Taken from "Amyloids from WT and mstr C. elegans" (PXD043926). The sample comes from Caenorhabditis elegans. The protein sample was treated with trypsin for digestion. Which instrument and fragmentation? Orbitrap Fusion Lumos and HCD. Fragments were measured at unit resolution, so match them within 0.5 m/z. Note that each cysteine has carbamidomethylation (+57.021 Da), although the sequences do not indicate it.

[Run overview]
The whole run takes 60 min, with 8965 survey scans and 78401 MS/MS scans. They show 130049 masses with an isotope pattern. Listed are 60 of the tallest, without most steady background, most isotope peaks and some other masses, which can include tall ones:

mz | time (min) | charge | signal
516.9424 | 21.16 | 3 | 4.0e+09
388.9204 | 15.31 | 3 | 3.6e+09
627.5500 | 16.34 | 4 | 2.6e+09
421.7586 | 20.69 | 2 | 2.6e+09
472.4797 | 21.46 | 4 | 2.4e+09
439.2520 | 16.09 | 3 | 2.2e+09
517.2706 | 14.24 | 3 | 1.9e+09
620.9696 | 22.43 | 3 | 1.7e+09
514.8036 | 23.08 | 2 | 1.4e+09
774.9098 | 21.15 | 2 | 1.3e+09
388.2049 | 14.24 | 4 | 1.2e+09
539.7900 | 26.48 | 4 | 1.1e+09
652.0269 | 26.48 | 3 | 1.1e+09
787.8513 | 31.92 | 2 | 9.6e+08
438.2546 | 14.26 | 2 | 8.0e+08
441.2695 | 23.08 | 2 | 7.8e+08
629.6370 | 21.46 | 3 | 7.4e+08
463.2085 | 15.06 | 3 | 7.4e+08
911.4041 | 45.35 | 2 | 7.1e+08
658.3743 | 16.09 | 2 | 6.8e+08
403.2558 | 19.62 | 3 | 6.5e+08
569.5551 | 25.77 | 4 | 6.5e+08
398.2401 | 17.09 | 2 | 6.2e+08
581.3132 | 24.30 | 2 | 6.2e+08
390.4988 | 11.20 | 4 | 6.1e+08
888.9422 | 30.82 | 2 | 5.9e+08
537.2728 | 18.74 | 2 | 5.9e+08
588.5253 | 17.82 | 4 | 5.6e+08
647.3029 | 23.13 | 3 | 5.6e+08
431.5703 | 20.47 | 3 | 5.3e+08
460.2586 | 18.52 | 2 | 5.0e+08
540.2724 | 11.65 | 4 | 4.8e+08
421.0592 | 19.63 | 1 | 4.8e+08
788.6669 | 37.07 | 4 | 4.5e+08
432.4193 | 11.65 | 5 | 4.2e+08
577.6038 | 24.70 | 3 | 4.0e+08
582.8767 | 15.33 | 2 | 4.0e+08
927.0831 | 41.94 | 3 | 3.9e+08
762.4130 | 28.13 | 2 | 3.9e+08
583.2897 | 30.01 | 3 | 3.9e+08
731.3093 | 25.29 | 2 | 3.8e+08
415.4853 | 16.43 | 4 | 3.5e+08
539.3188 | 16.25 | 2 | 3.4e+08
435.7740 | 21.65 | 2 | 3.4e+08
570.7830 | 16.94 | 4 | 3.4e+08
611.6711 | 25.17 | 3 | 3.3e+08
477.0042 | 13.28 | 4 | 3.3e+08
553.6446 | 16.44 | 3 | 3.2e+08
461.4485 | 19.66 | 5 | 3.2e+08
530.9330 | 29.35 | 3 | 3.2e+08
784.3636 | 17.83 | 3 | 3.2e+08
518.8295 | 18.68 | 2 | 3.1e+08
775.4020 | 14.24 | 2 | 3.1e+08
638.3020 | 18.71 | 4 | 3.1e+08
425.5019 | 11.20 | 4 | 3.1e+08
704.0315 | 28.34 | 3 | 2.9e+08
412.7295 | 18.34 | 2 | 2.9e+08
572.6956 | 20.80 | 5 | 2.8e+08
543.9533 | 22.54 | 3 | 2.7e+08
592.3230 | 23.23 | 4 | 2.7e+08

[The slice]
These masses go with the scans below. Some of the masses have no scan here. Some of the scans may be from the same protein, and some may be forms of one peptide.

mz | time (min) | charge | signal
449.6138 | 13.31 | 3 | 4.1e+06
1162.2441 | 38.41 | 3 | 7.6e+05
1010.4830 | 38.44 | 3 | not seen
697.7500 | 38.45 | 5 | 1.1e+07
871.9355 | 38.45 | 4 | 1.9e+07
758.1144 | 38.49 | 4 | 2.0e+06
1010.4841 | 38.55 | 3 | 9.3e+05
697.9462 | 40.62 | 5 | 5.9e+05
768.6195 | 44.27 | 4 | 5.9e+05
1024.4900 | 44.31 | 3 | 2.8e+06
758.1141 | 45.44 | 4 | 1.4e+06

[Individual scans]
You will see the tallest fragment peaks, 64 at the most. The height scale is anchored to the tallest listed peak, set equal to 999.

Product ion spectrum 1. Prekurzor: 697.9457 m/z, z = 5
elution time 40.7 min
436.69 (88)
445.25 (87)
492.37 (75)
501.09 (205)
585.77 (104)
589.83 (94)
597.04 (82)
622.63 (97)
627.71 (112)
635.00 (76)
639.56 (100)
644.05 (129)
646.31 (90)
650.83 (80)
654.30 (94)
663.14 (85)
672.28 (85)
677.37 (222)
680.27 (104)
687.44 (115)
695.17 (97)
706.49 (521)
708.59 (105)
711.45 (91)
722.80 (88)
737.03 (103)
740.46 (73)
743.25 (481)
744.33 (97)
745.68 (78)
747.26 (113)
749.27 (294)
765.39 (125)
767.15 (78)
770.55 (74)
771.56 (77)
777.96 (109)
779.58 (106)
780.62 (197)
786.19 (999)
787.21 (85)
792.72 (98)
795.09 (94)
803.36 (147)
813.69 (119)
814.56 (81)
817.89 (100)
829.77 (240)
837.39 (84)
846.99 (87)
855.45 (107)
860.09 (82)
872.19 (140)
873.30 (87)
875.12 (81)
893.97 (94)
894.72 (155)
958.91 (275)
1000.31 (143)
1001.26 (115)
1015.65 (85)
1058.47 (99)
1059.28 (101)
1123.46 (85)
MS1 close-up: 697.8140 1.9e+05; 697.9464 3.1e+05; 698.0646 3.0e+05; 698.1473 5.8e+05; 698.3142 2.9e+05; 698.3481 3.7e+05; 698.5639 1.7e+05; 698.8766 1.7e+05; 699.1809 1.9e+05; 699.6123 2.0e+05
What each peak is: 893.97 y15++, 1058.47 y18++, 706.49 y18+++, 672.28 b5, 743.25 b6, 872.19 b7, 436.69 b7++, 1000.31 b8, 786.19 b13++, 873.30 b7 isotope, 1001.26 b8 isotope
Hits:
1. NYQHEAEQLQESLEEEIEGKN[Deamidated]EILRQLSK (more likely than not)
2. NYQHEAEQLQESLEEEIEGKNEILRQ[Deamidated]LSK (less likely)
These differ only in where the modification sits.

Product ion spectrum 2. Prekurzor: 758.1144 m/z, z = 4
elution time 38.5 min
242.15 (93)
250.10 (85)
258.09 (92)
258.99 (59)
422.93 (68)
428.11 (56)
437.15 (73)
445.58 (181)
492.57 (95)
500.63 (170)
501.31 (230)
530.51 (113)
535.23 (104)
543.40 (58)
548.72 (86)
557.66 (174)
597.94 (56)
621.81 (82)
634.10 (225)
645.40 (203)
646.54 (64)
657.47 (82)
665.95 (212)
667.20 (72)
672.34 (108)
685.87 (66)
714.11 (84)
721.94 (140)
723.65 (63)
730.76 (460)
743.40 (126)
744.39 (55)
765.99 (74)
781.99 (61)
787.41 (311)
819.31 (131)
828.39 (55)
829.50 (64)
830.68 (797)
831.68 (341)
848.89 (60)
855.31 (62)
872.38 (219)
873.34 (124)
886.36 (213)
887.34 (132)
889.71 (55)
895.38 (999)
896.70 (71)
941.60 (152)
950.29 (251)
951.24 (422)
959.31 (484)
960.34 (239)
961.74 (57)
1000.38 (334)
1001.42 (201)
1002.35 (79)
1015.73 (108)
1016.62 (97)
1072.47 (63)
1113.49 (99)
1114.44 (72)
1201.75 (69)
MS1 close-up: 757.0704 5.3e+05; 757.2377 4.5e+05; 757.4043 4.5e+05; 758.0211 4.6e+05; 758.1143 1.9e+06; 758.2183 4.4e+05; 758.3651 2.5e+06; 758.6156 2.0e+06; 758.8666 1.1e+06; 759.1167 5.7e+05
What each peak is: 530.51 y4, 645.40 y5, 1072.47 y9, 1201.75 y10, 665.95 y11++, 730.76 y12++, 895.38 y15++, 1015.73 y17++, 543.40 b4, 672.34 b5, 743.40 b6, 872.38 b7, 1000.38 b8, 500.63 b8++, 1113.49 b9, 557.66 b9++, 685.87 b11++, 941.60 y8-H2O, 855.31 b7-NH3, 250.10 a2, 830.68 y14++ or y7, 959.31 y16++ or y8, 646.54 y5 isotope, 744.39 b6 isotope, 873.34 b7 isotope, 1001.42 b8 isotope, 1114.44 b9 isotope
Hits:
1. NYQHEAEQLQESLEEEIEGKN[Deamidated]EILR (highly likely)

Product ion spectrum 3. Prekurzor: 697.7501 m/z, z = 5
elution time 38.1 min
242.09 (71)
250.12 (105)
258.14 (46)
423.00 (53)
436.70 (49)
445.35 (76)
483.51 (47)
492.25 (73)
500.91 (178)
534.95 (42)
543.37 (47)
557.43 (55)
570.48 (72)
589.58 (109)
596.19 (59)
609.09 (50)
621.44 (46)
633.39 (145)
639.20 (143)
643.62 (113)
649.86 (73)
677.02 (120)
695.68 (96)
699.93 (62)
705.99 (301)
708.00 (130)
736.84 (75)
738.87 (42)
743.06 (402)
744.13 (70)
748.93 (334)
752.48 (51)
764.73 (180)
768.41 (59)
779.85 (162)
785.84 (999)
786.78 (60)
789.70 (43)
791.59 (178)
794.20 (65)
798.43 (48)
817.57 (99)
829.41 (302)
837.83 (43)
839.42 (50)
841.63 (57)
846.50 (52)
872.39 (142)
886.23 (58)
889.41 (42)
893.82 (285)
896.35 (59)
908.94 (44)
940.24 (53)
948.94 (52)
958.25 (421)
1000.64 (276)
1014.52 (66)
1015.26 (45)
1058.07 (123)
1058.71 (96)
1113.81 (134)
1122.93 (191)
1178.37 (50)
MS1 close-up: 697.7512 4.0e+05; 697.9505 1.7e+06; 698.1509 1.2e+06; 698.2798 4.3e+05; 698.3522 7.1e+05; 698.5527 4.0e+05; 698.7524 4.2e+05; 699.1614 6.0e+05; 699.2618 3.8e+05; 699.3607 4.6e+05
Relative to scan 2, this peptide measures about 455.29 Da heavier. Recurring here: that scan's b4, b7, b8, b8++ and b9++. Moved by the same mass, divided by the ion's charge: scan 2's y11++ to 893.82 (y15++ here), y12++ to 958.25 (y16++ here), y15++ to 1122.93 (y19++ here).
What each peak is: 643.62 y11++, 708.00 y12++, 764.73 y13++, 893.82 y15++, 958.25 y16++, 639.20 y16+++, 1058.07 y18++, 705.99 y18+++, 1122.93 y19++, 748.93 y19+++, 791.59 y20+++, 543.37 b4, 872.39 b7, 1000.64 b8, 500.91 b8++, 557.43 b9++, 621.44 b10++, 250.12 a2, 677.02 y17+++ or b11-H2O++, 743.06 y19-H2O+++ or b6, 785.84 b13++ or y20-H2O+++, 829.41 y14++ or y21+++
Hits:
1. NYQHEAEQLQESLEEEIEGKNEILRQLSK (almost certain)

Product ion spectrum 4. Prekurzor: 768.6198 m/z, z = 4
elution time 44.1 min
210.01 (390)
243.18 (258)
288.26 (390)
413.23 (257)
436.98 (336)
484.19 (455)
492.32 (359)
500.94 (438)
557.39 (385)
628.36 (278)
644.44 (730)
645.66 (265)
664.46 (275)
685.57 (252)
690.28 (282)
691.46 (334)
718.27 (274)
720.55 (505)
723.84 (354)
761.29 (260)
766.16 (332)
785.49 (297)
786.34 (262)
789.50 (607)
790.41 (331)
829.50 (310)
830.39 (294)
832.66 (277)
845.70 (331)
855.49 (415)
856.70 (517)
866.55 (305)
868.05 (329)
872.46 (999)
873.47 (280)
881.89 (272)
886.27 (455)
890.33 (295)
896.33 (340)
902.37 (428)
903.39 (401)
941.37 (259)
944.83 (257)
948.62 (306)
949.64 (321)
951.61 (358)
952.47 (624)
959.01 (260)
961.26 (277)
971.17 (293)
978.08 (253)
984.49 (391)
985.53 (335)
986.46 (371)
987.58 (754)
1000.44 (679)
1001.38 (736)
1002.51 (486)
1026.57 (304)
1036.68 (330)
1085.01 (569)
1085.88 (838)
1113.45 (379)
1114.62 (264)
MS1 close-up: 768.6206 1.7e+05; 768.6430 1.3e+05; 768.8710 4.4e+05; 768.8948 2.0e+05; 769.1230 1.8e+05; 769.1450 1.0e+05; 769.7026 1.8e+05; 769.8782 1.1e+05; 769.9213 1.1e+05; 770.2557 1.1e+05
What each peak is: nothing assigned
Hits: no peptide assigned

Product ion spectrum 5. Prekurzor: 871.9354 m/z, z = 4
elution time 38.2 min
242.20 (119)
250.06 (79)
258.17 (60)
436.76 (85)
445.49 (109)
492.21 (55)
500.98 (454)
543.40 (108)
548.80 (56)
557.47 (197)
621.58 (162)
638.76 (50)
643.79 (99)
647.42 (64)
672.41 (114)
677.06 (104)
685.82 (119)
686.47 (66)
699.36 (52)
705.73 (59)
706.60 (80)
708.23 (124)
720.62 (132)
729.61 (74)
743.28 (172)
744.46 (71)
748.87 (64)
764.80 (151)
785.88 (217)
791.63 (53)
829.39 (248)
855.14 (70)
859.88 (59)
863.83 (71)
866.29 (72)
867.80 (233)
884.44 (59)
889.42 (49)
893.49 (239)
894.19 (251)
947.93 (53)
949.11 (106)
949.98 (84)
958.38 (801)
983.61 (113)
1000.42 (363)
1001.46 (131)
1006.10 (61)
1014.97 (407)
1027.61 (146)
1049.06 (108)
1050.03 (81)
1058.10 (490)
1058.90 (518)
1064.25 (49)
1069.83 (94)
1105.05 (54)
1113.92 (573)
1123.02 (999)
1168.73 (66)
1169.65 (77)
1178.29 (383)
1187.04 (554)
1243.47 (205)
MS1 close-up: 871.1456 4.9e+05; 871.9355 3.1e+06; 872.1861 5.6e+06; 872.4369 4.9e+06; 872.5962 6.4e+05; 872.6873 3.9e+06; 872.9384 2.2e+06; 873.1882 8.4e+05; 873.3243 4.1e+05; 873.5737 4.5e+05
Same neutral mass as scan 3, at another charge and at about the same time. Shared peaks include scan 3's y12++, y13++, y15++, y16++, y18++, y19++, y19+++ and y20+++.
What each peak is: 708.23 y12++, 764.80 y13++, 893.49 y15++, 958.38 y16++, 1014.97 y17++, 1058.10 y18++, 1123.02 y19++, 748.87 y19+++, 1187.04 y20++, 791.63 y20+++, 1243.47 y21++, 543.40 b4, 672.41 b5, 743.28 b6, 436.76 b7++, 1000.42 b8, 500.98 b8++, 557.47 b9++, 621.58 b10++, 685.82 b11++, 729.61 b12++, 785.88 b13++, 884.44 y15-H2O++, 949.11 y16-H2O++, 1049.06 y18-H2O++, 250.06 a2, 677.06 y17+++ or b11-H2O++, 829.39 y21+++ or y14++, 1113.92 b28+++ or y19-H2O++, 867.80 precursor-H2O++++, 1001.46 b8 isotope
Hits:
1. NYQHEAEQLQESLEEEIEGKNEILRQLSK (almost certain)

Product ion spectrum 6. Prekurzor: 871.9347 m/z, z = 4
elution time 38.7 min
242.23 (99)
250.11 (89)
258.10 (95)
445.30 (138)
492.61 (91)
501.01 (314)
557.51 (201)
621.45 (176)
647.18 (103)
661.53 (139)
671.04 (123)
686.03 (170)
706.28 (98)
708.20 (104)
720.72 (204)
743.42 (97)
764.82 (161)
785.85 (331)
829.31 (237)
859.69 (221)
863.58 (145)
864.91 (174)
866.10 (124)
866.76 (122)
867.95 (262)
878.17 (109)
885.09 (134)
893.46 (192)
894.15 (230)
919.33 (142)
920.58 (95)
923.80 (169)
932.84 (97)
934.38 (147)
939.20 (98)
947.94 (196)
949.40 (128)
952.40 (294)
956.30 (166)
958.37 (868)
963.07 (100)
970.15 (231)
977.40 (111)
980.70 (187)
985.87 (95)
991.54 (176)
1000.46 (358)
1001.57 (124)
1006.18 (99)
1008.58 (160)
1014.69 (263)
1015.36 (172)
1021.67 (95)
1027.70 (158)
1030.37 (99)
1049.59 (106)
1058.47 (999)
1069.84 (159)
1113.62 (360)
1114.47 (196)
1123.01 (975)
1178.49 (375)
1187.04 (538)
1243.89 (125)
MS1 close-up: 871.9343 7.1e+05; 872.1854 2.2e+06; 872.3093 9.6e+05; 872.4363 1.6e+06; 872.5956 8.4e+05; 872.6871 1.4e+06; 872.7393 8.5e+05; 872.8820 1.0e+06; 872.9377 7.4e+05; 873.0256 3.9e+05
The same precursor as scan 5. Shared peaks include scan 5's b13++, y12++, y15++, y16++, y17++, y18++, y19++ and y20++.
What each peak is: 708.20 y12++, 893.46 y15++, 958.37 y16++, 1014.69 y17++, 1058.47 y18++, 1123.01 y19++, 1187.04 y20++, 743.42 b6, 1000.46 b8, 501.01 b8++, 557.51 b9++, 621.45 b10++, 686.03 b11++, 785.85 b13++, 952.40 b24+++, 250.11 a2, 829.31 y14++ or y21+++, 1113.62 b9 or b28+++, 1001.57 b8 isotope
Hits:
1. NYQHEAEQLQESLEEEIEGKNEILRQLSK (highly likely)

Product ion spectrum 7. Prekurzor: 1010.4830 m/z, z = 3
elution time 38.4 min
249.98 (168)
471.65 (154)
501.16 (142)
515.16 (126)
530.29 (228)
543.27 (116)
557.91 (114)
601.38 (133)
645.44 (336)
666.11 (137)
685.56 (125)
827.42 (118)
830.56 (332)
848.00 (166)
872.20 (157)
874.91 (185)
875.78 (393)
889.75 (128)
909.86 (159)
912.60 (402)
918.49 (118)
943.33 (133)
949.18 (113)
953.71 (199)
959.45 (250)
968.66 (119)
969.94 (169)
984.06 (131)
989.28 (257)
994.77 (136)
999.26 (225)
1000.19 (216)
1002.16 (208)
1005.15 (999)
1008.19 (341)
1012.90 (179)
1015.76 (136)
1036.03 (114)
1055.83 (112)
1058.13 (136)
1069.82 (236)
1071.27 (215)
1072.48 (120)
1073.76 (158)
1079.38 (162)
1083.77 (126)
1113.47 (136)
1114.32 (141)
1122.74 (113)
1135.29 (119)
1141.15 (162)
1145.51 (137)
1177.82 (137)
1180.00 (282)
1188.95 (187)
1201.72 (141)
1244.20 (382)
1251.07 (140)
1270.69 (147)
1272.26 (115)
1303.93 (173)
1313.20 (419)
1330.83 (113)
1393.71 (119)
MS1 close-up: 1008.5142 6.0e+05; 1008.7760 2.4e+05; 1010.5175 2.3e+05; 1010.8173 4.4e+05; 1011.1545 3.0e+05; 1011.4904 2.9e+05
Same neutral mass as scan 2, in a different charge state and at about the same time. Recurring here: that scan's b4, b7, b9, y4, y5, y10, y11++ and y17++.
What each peak is: 530.29 y4, 645.44 y5, 959.45 y8, 1201.72 y10, 601.38 y10++, 1330.83 y11, 666.11 y11++, 1015.76 y17++, 1079.38 y18++, 1180.00 y20++, 1244.20 y21++, 875.78 y22+++, 543.27 b4, 872.20 b7, 1113.47 b9, 1036.03 b17++, 515.16 a4, 830.56 y7 or y14++
Hits:
1. NYQHEAEQLQESLEEEIEGKN[Deamidated]EILR (almost certain)

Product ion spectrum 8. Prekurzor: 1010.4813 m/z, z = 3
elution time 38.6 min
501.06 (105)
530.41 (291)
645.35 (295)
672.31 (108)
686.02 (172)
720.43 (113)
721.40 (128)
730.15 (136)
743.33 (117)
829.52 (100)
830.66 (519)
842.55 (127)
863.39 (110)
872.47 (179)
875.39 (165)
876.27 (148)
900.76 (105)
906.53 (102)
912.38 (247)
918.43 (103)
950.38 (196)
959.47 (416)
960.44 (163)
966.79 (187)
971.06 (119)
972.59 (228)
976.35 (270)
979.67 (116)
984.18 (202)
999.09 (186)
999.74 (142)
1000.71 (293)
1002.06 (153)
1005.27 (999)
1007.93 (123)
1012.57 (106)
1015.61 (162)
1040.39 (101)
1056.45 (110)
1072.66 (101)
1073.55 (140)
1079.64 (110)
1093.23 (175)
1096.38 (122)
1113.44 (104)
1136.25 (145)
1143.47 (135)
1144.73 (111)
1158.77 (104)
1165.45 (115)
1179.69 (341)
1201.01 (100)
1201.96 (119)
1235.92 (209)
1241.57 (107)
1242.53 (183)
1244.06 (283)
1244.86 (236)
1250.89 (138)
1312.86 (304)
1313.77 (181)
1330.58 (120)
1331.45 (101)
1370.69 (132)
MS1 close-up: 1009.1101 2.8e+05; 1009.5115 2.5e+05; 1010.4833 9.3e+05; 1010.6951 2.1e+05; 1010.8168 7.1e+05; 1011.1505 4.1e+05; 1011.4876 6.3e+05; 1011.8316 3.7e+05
The same precursor as scan 7 and at about the same time. The peaks in common include that scan's b9, y4, y5, y8, y11, y17++, y18++ and y20++.
What each peak is: 530.41 y4, 645.35 y5, 959.47 y8, 1072.66 y9, 1330.58 y11, 1015.61 y17++, 1079.64 y18++, 1179.69 y20++, 1312.86 y22++, 672.31 b5, 743.33 b6, 872.47 b7, 501.06 b8++, 1113.44 b9, 1241.57 b10, 1370.69 b11, 686.02 b11++, 979.67 b16++, 1250.89 b21++, 720.43 b12-H2O++ or y18+++, 830.66 y7 or y14++, 960.44 y8 isotope, 1331.45 y11 isotope
Hits:
1. NYQHEAEQLQESLEEEIEGKN[Deamidated]EILR (highly likely)

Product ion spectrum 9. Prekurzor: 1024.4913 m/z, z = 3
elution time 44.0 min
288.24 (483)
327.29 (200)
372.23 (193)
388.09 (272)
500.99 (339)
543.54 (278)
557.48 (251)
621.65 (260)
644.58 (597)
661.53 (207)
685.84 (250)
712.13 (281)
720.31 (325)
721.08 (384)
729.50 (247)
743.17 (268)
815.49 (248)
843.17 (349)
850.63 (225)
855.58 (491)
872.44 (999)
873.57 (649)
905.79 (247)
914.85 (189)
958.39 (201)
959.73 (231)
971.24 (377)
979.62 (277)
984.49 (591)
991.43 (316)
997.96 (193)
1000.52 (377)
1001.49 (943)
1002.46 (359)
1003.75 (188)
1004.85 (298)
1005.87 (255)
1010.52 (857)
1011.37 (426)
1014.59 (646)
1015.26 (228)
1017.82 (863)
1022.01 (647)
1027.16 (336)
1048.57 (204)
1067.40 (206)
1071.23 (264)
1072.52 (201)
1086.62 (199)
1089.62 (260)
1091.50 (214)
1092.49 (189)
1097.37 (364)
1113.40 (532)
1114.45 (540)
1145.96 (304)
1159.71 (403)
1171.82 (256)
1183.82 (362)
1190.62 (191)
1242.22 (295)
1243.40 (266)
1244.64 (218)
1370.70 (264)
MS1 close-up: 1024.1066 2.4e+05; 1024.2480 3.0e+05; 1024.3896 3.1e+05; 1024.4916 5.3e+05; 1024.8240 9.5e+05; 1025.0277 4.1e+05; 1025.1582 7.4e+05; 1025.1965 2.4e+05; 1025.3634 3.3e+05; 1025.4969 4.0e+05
Compared with scan 2, this peptide measures about 42.02 Da heavier. Recurring here: scan 2's b6, b8, b8++, b9 and b9++. Shifted by that mass: scan 2's y9 to 1114.45.
What each peak is: 288.24 y2, 644.58 y5, 815.49 y6, 1001.49 y8, 1114.45 y9, 743.17 b6, 372.23 b6++, 1000.52 b8, 500.99 b8++, 1113.40 b9, 557.48 b9++, 1370.70 b11, 729.50 b12++, 850.63 b14++, 914.85 b15++, 979.62 b16++, 388.09 b3-H2O, 872.44 y7 or b7, 1091.50 b18-H2O++ or y18-H2O++, 1002.46 y8 isotope
Hits:
1. NYQHEAEQLQESLEEEIEGK[Carbamyl]NEILR (highly likely)

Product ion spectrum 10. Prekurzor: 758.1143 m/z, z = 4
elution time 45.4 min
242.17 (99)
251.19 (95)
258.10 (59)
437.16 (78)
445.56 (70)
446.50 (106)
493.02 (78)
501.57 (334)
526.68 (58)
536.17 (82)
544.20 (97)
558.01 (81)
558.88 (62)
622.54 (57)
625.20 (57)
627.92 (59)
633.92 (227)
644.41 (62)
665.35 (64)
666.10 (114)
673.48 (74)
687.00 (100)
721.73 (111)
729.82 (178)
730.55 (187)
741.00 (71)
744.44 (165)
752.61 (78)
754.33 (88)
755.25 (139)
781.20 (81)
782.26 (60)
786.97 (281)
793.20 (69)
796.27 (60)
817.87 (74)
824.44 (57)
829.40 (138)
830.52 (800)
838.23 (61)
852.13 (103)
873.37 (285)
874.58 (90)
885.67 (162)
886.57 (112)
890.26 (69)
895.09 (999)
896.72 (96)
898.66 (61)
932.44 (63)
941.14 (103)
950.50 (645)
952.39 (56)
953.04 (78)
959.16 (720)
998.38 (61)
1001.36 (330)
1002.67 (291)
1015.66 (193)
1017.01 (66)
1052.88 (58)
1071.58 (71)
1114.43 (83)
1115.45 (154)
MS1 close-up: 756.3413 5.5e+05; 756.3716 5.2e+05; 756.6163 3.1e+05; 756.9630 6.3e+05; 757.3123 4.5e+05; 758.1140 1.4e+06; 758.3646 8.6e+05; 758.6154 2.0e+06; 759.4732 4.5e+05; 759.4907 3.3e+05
Against scan 5, this peptide measures about 455.28 Da lighter. Shared peaks include that scan's b7++. Shifted by that mass, divided by the ion's charge: that scan's b12++ to 501.57 (b8++ here), b13++ to 558.01 (b9++ here), y15++ to 665.35 (y11++ here).
What each peak is: 644.41 y5, 829.40 y7, 1071.58 y9, 665.35 y11++, 544.20 b4, 744.44 b6, 873.37 b7, 437.16 b7++, 1001.36 b8, 501.57 b8++, 1114.43 b9, 558.01 b9++, 885.67 y15-H2O++, 251.19 a2, 729.82 b12++ or y12++
Hits:
1. N[Deamidated]YQHEAEQLQESLEEEIEGKNEILR (more likely than not)
2. NYQ[Deamidated]HEAEQLQESLEEEIEGKNEILR (less likely)
These differ only in where the modification sits.

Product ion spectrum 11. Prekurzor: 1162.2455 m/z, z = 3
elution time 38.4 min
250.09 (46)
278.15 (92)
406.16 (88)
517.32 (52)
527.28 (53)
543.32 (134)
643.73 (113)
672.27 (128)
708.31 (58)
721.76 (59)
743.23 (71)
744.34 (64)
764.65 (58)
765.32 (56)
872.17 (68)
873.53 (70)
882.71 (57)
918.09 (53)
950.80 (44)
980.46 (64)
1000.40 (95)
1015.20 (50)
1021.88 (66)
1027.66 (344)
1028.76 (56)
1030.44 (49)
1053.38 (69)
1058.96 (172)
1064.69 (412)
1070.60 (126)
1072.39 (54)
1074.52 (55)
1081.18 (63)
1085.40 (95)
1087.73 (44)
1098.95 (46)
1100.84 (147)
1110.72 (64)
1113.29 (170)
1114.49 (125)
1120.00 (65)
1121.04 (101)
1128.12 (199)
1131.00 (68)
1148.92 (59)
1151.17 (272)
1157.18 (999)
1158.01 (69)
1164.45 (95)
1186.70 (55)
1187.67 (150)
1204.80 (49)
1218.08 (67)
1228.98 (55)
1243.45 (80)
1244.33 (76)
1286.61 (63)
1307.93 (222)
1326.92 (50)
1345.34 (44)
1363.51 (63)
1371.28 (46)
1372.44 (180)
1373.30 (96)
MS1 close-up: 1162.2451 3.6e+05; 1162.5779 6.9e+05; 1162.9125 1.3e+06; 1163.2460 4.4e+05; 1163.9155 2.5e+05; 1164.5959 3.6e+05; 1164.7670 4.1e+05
The same neutral mass as scan 5, in a different charge state and at about the same time. Shared peaks include scan 5's b4, b5, b6, b8, y20++ and y21++.
What each peak is: 1186.70 y20++, 1243.45 y21++, 278.15 b2, 406.16 b3, 543.32 b4, 672.27 b5, 743.23 b6, 1000.40 b8, 1371.28 b23++, 1120.00 b19-H2O++, 250.09 a2, 1085.40 a9, 1027.66 y26+++ or b17-NH3++
Hits:
1. NYQHEAEQLQESLEEEIEGKNEILRQLSK (almost certain)

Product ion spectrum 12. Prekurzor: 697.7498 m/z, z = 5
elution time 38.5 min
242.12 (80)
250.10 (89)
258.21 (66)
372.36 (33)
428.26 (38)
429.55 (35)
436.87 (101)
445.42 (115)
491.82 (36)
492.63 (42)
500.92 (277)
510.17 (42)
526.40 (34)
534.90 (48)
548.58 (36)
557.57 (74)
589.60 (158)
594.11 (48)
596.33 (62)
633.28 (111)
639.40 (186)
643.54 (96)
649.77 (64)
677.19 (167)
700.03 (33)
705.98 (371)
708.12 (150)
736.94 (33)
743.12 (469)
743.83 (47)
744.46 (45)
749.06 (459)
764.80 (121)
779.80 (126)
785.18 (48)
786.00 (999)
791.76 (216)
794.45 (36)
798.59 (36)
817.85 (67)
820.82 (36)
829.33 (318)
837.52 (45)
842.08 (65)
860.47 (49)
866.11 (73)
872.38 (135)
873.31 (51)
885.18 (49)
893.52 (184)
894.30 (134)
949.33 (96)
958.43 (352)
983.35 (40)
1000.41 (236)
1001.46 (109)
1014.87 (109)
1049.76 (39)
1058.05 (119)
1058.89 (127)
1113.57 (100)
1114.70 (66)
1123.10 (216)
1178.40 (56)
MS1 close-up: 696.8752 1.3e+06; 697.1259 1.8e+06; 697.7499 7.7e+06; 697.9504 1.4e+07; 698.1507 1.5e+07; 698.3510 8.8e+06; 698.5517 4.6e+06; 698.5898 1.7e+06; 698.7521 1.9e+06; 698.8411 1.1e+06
The same neutral mass as scan 5, at another charge and at about the same time. Recurring here: scan 5's y12++, y13++, y15++, y16++, y17++, y18++, y19+++ and y20+++.
What each peak is: 744.46 y6, 643.54 y11++, 708.12 y12++, 764.80 y13++, 893.52 y15++, 958.43 y16++, 639.40 y16+++, 1014.87 y17++, 1058.05 y18++, 705.98 y18+++, 749.06 y19+++, 791.76 y20+++, 743.12 b6, 872.38 b7, 436.87 b7++, 1000.41 b8, 500.92 b8++, 1113.57 b9, 786.00 b13++, 983.35 b8-NH3, 250.10 a2, 829.33 y14++ or y21+++, 873.31 b7 isotope, 1001.46 b8 isotope, 1114.70 b9 isotope
Hits:
1. NYQHEAEQLQESLEEEIEGKNEILRQLSK (almost certain)

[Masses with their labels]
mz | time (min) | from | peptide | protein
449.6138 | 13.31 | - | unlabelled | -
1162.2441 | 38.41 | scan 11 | NYQHEAEQLQESLEEEIEGKNEILRQLSK | unc-54
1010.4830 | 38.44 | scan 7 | NYQHEAEQLQESLEEEIEGKN[Deamidated]EILR | unc-54
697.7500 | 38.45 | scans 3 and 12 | NYQHEAEQLQESLEEEIEGKNEILRQLSK | unc-54
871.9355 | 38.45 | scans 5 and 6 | NYQHEAEQLQESLEEEIEGKNEILRQLSK | unc-54
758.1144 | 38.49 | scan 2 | NYQHEAEQLQESLEEEIEGKN[Deamidated]EILR | unc-54
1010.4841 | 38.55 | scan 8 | NYQHEAEQLQESLEEEIEGKN[Deamidated]EILR | unc-54
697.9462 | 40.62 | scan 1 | NYQHEAEQLQESLEEEIEGKN[Deamidated]EILRQLSK (site uncertain) | unc-54
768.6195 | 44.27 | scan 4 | unlabelled | -
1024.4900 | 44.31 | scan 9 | NYQHEAEQLQESLEEEIEGK[Carbamyl]NEILR | unc-54
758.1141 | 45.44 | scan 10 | N[Deamidated]YQHEAEQLQESLEEEIEGKNEILR (site uncertain) | unc-54

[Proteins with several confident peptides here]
- Scans 1, 2, 3, 5, 6, 7, 8, 9, 10, 11 and 12: 2 peptides of Myosin-4 (unc-54, P02566). These scans cover residues 1344-1372 of its 1963 residues.